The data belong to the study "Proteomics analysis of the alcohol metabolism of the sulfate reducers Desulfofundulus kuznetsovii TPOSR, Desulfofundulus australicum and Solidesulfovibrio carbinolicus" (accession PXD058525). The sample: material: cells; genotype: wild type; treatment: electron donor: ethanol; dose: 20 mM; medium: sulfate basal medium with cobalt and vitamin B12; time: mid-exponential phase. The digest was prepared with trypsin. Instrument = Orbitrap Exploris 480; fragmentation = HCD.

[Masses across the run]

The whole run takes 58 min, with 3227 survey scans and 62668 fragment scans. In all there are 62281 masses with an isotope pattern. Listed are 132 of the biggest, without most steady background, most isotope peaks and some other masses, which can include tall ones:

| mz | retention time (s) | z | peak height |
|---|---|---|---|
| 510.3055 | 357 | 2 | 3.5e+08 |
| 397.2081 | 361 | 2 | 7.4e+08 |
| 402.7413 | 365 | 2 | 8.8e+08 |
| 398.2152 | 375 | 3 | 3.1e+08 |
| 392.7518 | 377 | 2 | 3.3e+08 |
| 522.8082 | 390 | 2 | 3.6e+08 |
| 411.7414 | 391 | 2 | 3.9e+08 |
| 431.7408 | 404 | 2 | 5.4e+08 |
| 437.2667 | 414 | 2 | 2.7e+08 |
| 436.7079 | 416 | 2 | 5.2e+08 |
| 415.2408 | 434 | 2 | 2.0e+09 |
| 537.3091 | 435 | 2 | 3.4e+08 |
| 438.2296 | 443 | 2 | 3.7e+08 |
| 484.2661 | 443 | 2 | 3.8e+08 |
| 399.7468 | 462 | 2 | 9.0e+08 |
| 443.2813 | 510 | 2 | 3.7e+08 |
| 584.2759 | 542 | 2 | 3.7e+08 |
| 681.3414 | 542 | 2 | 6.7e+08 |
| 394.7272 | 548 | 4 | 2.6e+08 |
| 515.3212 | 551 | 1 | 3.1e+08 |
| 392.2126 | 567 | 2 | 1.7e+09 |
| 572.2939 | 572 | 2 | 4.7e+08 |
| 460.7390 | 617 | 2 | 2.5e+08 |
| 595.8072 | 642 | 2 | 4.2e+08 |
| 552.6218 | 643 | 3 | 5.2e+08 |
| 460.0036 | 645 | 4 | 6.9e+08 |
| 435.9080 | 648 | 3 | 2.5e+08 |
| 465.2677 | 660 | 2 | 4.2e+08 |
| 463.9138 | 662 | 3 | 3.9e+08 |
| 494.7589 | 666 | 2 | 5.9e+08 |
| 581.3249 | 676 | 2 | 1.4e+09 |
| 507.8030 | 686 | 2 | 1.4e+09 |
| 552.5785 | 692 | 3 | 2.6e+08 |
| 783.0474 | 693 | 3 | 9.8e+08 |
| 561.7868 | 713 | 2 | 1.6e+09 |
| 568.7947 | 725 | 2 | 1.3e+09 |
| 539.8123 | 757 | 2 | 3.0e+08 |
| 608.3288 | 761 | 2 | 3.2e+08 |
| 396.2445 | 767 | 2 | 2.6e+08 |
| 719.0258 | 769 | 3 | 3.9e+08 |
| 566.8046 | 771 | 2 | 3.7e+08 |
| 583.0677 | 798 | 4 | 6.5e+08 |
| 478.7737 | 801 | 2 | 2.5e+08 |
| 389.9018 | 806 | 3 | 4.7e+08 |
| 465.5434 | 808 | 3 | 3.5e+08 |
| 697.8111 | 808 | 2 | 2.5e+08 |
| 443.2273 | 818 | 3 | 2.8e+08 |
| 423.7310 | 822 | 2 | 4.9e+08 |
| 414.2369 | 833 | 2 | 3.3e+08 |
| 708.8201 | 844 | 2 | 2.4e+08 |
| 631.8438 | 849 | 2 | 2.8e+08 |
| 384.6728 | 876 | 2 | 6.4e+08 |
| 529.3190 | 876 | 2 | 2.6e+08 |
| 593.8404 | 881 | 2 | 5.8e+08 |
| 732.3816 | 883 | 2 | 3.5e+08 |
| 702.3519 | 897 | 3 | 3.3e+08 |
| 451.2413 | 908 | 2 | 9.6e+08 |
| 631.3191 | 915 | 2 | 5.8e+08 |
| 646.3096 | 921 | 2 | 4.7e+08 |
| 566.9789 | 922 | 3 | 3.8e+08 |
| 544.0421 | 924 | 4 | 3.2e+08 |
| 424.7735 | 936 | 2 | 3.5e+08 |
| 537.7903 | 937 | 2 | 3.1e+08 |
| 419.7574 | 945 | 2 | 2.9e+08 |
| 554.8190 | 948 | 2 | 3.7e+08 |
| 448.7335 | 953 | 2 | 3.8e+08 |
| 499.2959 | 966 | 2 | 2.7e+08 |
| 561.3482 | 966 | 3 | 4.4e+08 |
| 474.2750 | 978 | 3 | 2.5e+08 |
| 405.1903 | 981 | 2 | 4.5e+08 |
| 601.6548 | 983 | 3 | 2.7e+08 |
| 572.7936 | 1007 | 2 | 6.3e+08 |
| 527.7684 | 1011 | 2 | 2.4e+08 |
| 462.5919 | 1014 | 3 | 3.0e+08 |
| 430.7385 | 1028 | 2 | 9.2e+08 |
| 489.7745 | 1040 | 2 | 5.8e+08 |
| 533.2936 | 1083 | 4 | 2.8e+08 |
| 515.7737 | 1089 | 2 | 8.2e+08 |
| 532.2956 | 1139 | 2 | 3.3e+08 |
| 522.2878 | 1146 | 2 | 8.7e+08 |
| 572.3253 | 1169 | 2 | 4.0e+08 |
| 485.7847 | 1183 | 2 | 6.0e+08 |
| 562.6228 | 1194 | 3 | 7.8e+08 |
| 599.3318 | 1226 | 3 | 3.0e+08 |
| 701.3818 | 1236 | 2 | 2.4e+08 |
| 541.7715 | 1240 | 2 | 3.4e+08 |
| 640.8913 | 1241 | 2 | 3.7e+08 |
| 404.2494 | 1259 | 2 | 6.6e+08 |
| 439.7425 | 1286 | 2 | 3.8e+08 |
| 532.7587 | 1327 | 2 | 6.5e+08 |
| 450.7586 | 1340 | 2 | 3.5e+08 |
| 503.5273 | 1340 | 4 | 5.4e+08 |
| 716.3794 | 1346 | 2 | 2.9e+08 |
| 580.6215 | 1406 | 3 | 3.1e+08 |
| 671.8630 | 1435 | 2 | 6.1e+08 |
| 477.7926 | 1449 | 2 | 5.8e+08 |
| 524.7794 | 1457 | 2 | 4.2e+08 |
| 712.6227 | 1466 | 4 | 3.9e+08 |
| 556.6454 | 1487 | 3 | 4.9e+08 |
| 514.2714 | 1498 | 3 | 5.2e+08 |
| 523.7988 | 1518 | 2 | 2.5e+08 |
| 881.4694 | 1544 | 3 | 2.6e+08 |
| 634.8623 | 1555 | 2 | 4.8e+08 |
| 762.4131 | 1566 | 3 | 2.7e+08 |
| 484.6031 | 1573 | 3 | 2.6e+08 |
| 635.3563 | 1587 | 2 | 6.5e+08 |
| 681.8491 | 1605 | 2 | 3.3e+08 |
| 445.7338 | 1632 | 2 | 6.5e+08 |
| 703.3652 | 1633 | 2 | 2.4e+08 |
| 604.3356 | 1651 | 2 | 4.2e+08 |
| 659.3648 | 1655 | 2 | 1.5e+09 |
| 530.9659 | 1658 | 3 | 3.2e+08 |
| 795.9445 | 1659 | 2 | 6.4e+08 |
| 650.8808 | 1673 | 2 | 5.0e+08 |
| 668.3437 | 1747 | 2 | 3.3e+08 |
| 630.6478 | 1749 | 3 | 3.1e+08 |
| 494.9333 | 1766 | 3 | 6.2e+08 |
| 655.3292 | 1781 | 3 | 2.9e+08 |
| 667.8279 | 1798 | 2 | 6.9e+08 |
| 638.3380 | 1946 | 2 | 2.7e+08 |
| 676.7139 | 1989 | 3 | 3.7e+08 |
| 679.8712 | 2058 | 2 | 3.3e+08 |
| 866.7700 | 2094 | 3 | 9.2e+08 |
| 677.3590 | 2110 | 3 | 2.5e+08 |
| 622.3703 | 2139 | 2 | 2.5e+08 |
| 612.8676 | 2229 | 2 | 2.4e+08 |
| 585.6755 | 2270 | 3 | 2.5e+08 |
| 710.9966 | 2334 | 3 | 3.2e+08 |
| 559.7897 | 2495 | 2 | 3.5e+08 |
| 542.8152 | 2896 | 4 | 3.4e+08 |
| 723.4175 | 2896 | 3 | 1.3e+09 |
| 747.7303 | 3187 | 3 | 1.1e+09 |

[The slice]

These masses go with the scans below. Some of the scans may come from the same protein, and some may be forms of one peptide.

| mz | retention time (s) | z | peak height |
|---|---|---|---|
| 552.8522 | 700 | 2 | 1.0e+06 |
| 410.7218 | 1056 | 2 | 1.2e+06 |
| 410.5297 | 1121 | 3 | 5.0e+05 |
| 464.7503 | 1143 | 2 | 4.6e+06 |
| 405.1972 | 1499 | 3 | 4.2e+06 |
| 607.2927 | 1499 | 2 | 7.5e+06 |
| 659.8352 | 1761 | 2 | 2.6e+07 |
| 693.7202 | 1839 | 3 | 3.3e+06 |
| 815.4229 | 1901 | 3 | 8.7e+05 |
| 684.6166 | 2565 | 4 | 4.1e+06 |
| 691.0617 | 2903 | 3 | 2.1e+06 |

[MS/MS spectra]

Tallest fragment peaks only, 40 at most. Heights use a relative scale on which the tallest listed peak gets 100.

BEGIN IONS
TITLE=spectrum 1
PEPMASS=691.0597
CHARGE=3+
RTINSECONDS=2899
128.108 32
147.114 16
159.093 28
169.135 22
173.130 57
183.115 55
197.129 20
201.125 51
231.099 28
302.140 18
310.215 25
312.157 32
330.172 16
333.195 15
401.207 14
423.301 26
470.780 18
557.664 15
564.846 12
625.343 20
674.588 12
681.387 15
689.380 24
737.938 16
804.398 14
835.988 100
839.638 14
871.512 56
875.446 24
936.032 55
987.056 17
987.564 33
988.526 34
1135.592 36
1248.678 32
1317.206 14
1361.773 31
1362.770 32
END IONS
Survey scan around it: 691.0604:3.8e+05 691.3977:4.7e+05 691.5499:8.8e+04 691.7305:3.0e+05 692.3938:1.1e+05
First choice: VTEAPVILLFLADREAWK
Posterior probability: 99%
Protein: Nitroreductase family protein (C3Y92_03150, A0A4P6HKA1, Solidesulfovibrio carbinolicus)
Explained peaks:
* 147.114 = y1
* 159.093 = Imm-W
* 169.135 = int(PV-CO)
* 173.130 = a2
* 183.115 = b2-H2O
* 197.129 = int(PV)
* 201.125 = b2
* 231.099 = int(TE)
* 302.140 = int(TEA)
* 310.215 = int(PVI)
* 312.157 = b3-H2O
* 330.172 = b3
* 333.195 = y2
* 401.207 = b4
* 423.301 = int(PVIL)
* 681.387 = y11++
* 689.380 = y5
* 737.938 = y12++
* 804.398 = y6
* 835.988 = y14++
* 871.512 = y15++
* 875.446 = y7
* 936.032 = y16++
* 988.526 = y8
* 1135.592 = y9
* 1248.678 = y10
* 1361.773 = y11
* 1362.770 = y11 M+1

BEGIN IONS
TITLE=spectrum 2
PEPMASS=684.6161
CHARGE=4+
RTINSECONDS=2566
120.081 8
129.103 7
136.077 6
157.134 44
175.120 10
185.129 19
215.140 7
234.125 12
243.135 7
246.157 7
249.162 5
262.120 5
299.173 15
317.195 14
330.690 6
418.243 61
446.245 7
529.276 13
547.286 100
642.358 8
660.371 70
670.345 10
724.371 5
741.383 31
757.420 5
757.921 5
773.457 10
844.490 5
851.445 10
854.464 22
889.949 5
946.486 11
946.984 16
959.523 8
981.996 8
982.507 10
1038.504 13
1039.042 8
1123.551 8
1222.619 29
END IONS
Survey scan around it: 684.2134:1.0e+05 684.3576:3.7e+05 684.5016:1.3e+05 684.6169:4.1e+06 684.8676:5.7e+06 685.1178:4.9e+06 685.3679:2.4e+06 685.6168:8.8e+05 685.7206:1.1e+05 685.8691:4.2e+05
First choice: AINFFDTKADVPKDTLDALLETAAR
Posterior probability: 99%
Protein: Nitroreductase family protein (C3Y92_03150, A0A4P6HKA1, Solidesulfovibrio carbinolicus)
Explained peaks:
* 120.081 = Imm-F
* 157.134 = a2
* 175.120 = y1
* 185.129 = b2
* 215.140 = int(TL)
* 234.125 = int(NF-CO)
* 243.135 = int(LE)
* 246.157 = y2
* 262.120 = int(NF)
* 299.173 = b3
* 317.195 = y3
* 330.690 = y6++
* 418.243 = y4
* 446.245 = b4
* 529.276 = y5-H2O
* 547.286 = y5
* 642.358 = y6-H2O
* 660.371 = y6
* 670.345 = int(PKDTLD)
* 757.420 = y14++
* 757.921 = y14++ M+1
* 773.457 = y7
* 844.490 = y8
* 946.486 = b17++
* 946.984 = b17++ M+1
* 959.523 = y9
* 981.996 = b18++
* 1123.551 = b10
* 1222.619 = b11

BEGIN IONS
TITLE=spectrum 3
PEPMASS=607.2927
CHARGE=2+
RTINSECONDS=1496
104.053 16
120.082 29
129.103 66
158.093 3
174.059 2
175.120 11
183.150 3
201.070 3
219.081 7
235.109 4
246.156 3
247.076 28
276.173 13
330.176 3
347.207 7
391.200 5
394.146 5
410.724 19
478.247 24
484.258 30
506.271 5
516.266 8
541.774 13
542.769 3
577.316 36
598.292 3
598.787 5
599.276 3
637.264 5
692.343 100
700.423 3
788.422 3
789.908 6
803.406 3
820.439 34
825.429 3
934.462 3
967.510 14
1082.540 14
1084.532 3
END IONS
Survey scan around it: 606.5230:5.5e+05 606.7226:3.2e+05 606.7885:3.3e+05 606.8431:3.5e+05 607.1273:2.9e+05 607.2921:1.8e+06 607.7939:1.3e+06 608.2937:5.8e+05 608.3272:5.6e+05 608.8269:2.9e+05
First choice: MDFKDVMTAR
Posterior probability: 99%
Protein: Nitroreductase family protein (C3Y92_03150, A0A4P6HKA1, Solidesulfovibrio carbinolicus)
Explained peaks:
* 104.053 = Imm-M
* 120.082 = Imm-F
* 158.093 = y1-NH3
* 175.120 = y1
* 219.081 = a2
* 246.156 = y2
* 247.076 = b2
* 276.173 = int(FK)
* 330.176 = y3-NH3
* 347.207 = y3
* 391.200 = int(DFK)
* 394.146 = b3
* 410.724 = y7++
* 478.247 = y4
* 484.258 = y8++
* 541.774 = y9++
* 577.316 = y5
* 598.292 = parent-H2O++
* 637.264 = b5
* 692.343 = y6
* 803.406 = y7-NH3
* 820.439 = y7
* 967.510 = y8
* 1082.540 = y9

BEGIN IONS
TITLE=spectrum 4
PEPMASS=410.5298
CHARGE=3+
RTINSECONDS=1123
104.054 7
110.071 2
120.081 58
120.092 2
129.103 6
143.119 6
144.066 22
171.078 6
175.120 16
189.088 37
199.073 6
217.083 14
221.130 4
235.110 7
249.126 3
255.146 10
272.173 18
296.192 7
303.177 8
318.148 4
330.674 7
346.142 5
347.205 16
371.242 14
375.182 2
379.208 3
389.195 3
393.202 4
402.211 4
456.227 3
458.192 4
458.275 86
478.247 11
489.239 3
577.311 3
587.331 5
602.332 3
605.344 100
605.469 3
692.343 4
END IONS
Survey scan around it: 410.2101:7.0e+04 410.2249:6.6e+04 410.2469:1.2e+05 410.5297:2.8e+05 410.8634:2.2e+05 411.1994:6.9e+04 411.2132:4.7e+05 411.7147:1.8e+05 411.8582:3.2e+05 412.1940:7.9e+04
Against scan 3, this peptide measures about 16.00 Da heavier. The peaks in common include that scan's y1, y3, y4, y5 and y6.
First choice: M[+15.9949]DFKDVMTAR
Posterior probability: 99%
Protein: Nitroreductase family protein (C3Y92_03150, A0A4P6HKA1, Solidesulfovibrio carbinolicus)
Explained peaks:
* 104.054 = Imm-M
* 120.081 = Imm-F
* 175.120 = y1
* 199.073 = b2-CH4SO
* 346.142 = b3-CH4SO
* 347.205 = y3
* 389.195 = parent-CH4SO+++
* 402.211 = y7-NH3++
* 478.247 = y4
* 577.311 = y5
* 692.343 = y6

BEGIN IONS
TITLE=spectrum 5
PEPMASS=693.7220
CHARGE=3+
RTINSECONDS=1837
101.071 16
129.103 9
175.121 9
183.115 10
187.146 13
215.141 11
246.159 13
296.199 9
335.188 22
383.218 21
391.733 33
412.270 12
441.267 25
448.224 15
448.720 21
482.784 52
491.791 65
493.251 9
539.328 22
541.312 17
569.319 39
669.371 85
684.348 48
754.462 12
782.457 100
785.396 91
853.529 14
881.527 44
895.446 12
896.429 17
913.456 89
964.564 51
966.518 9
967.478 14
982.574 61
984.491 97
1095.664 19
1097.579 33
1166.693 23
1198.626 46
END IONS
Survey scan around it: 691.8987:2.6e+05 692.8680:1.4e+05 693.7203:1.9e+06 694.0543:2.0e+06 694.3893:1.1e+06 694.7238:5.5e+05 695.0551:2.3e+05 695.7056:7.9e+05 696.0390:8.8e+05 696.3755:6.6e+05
First choice: none found

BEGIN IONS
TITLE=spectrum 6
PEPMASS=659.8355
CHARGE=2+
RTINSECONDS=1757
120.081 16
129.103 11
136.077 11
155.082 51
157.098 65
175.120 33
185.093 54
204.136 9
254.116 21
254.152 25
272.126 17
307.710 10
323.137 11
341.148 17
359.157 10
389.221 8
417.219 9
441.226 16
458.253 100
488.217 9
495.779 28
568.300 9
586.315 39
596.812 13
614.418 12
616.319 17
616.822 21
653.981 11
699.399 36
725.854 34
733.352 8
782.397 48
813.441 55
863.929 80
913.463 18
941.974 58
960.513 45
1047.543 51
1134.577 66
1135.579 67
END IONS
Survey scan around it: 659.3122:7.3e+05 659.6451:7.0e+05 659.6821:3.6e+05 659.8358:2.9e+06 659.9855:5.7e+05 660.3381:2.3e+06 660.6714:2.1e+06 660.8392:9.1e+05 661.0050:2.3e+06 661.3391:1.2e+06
First choice: SPSSFNLQPWR
Posterior probability: 99%
Protein: Nitroreductase family protein (C3Y92_03150, A0A4P6HKA1, Solidesulfovibrio carbinolicus)
Explained peaks:
* 120.081 = Imm-F
* 157.098 = a2
* 175.120 = y1
* 185.093 = b2
* 254.116 = b3-H2O
* 272.126 = b3
* 341.148 = b4-H2O
* 359.157 = b4
* 441.226 = y3-NH3
* 458.253 = y3
* 488.217 = b5-H2O
* 568.300 = y4-H2O
* 586.315 = y4
* 616.319 = y10++
* 616.822 = y10++ M+1
* 699.399 = y5
* 733.352 = b7
* 813.441 = y6
* 960.513 = y7
* 1047.543 = y8
* 1134.577 = y9
* 1135.579 = y9 M+1

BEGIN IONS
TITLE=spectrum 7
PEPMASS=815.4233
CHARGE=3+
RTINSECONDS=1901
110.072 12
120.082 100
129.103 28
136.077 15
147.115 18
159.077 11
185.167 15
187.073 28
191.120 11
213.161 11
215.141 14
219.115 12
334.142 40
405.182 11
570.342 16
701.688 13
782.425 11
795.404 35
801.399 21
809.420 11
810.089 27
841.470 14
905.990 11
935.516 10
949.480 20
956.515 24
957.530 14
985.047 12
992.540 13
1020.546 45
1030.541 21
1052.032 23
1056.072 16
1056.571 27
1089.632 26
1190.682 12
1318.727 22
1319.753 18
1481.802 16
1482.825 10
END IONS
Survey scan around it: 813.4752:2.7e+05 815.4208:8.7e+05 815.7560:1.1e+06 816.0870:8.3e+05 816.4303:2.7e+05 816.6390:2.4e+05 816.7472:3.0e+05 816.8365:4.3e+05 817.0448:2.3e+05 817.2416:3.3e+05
First choice: GEFAGATESLYGATPDKTLAFAVK
Posterior probability: 90%
Protein: Nitroreductase family protein (C3Y92_03150, A0A4P6HKA1, Solidesulfovibrio carbinolicus)
Explained peaks:
* 120.082 = Imm-F
* 129.103 = y1-H2O
* 136.077 = Imm-Y
* 147.115 = y1
* 159.077 = a2
* 187.073 = b2
* 191.120 = int(FA-CO)
* 215.141 = int(TL)
* 219.115 = int(FA)
* 334.142 = b3
* 405.182 = b4
* 809.420 = parent-H2O+++
* 841.470 = y16++
* 905.990 = y17++
* 956.515 = y18++
* 1020.546 = y20++
* 1056.072 = y21++
* 1056.571 = y21++ M+1
* 1089.632 = y10
* 1190.682 = y11
* 1318.727 = y13
* 1481.802 = y14

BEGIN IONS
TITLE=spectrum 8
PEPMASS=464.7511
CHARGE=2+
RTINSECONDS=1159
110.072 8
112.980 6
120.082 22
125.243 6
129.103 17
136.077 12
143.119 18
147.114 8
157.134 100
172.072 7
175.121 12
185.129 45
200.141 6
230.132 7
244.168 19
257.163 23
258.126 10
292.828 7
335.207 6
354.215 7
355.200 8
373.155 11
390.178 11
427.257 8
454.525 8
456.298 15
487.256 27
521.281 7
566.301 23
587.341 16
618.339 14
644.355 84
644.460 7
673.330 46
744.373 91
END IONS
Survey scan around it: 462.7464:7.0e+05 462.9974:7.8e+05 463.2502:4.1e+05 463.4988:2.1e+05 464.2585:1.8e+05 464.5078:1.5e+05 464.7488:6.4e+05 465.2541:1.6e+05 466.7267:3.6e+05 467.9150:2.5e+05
First choice: ALAWDQPK
Posterior probability: 99%
Protein: Nitroreductase family protein (C3Y92_03150, A0A4P6HKA1, Solidesulfovibrio carbinolicus)
Explained peaks:
* 129.103 = y1-H2O
* 147.114 = y1
* 157.134 = a2
* 185.129 = b2
* 230.132 = int(AW-CO)
* 244.168 = y2
* 258.126 = int(AW)
* 354.215 = y3-H2O
* 355.200 = y3-NH3
* 373.155 = int(AWD)
* 487.256 = y4
* 673.330 = y5
* 744.373 = y6

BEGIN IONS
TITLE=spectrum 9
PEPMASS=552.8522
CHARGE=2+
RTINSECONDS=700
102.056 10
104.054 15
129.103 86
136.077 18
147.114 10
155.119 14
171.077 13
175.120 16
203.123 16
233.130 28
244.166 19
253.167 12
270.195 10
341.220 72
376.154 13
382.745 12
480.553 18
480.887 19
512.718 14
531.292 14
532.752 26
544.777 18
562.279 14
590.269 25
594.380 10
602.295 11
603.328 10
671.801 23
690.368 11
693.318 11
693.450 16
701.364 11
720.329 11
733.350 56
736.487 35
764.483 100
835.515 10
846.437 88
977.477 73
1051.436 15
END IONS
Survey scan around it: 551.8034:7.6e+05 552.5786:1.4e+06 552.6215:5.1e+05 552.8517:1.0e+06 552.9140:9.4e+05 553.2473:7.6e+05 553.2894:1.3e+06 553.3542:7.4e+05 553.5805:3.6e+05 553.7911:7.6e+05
First choice: LRPGVAVAPPK
Posterior probability: 99%
Protein: Nitroreductase family protein (C3Y92_03150, A0A4P6HKA1, Solidesulfovibrio carbinolicus)
Explained peaks:
* 129.103 = y1-H2O
* 147.114 = y1
* 244.166 = y2
* 253.167 = b2-NH3
* 270.195 = b2
* 341.220 = y3
* 382.745 = b8++
* 594.380 = b6
* 693.450 = b7
* 736.487 = a8
* 764.483 = b8
* 835.515 = y9

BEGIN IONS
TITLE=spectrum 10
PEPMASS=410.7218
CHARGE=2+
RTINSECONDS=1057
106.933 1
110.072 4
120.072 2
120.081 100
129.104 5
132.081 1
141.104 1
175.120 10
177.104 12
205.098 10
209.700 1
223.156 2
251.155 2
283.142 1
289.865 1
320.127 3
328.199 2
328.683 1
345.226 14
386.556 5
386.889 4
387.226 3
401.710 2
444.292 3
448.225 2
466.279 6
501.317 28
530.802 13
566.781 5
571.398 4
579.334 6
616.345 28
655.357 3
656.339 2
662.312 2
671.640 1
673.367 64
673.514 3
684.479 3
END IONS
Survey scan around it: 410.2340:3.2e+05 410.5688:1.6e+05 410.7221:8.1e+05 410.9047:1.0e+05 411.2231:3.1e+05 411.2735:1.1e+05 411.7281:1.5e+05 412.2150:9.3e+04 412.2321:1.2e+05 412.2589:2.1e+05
First choice: FGDGVGLR
Posterior probability: 99%
Protein: YeeE/YedE family protein (C3Y92_17400, A0A4V0YR84, Solidesulfovibrio carbinolicus)
Explained peaks:
* 120.081 = Imm-F
* 175.120 = y1
* 177.104 = a2
* 205.098 = b2
* 320.127 = b3
* 328.199 = y3-NH3
* 345.226 = y3
* 444.292 = y4
* 501.317 = y5
* 616.345 = y6
* 655.357 = y7-H2O
* 656.339 = y7-NH3
* 673.367 = y7

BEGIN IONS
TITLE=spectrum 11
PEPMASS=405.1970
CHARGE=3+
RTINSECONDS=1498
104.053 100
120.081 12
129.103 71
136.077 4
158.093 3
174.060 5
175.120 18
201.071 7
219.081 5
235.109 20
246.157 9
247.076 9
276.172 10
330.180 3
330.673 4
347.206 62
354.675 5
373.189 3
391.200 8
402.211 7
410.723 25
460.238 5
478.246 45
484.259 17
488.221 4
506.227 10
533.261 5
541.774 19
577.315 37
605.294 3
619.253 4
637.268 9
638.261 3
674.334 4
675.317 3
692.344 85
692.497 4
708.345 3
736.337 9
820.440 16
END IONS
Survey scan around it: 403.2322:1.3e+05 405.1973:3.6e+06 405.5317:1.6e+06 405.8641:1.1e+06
The same neutral mass as scan 3, at another charge and at about the same time. The peaks in common include that scan's y3, y4, y5, y6, y7, y7++, y8++ and y9++.
First choice: MDFKDVMTAR
Posterior probability: 99%
Protein: Nitroreductase family protein (C3Y92_03150, A0A4P6HKA1, Solidesulfovibrio carbinolicus)
Explained peaks:
* 104.053 = Imm-M
* 120.081 = Imm-F
* 158.093 = y1-NH3
* 175.120 = y1
* 219.081 = a2
* 246.157 = y2
* 247.076 = b2
* 276.172 = int(FK)
* 330.180 = y3-NH3
* 347.206 = y3
* 391.200 = int(DFK)
* 402.211 = y7-NH3++
* 410.723 = y7++
* 460.238 = y4-H2O
* 478.246 = y4
* 484.259 = y8++
* 506.227 = int(DFKD)
* 533.261 = y9-NH3++
* 541.774 = y9++
* 577.315 = y5
* 619.253 = b5-H2O
* 637.268 = b5
* 674.334 = y6-H2O
* 675.317 = y6-NH3
* 692.344 = y6
* 708.345 = a6
* 736.337 = b6
* 820.440 = y7

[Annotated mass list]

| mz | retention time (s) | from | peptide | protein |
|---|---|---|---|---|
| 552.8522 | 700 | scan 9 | LRPGVAVAPPK | Nitroreductase family protein (A0A4P6HKA1) |
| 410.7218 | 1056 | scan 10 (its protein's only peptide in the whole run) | FGDGVGLR | YeeE/YedE family protein (A0A4V0YR84) (rests on one peptide) |
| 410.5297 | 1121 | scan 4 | M[+15.9949]DFKDVMTAR | Nitroreductase family protein (A0A4P6HKA1) |
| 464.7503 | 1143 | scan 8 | ALAWDQPK | Nitroreductase family protein (A0A4P6HKA1) |
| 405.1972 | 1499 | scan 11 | MDFKDVMTAR | Nitroreductase family protein (A0A4P6HKA1) |
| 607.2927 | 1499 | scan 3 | MDFKDVMTAR | Nitroreductase family protein (A0A4P6HKA1) |
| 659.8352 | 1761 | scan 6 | SPSSFNLQPWR | Nitroreductase family protein (A0A4P6HKA1) |
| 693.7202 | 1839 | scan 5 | unknown | - |
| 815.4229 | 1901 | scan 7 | GEFAGATESLYGATPDKTLAFAVK | Nitroreductase family protein (A0A4P6HKA1) |
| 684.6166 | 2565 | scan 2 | AINFFDTKADVPKDTLDALLETAAR | Nitroreductase family protein (A0A4P6HKA1) |
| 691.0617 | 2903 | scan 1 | VTEAPVILLFLADREAWK | Nitroreductase family protein (A0A4P6HKA1) |

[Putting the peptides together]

- Scans 1, 2, 3, 4, 6, 7, 8, 9 and 11: 7 peptides of Nitroreductase family protein (C3Y92_03150, A0A4P6HKA1, Solidesulfovibrio carbinolicus). These scans cover residues 1-10, 12-47, 62-87, 112-135 and 187-197 of its 212 residues.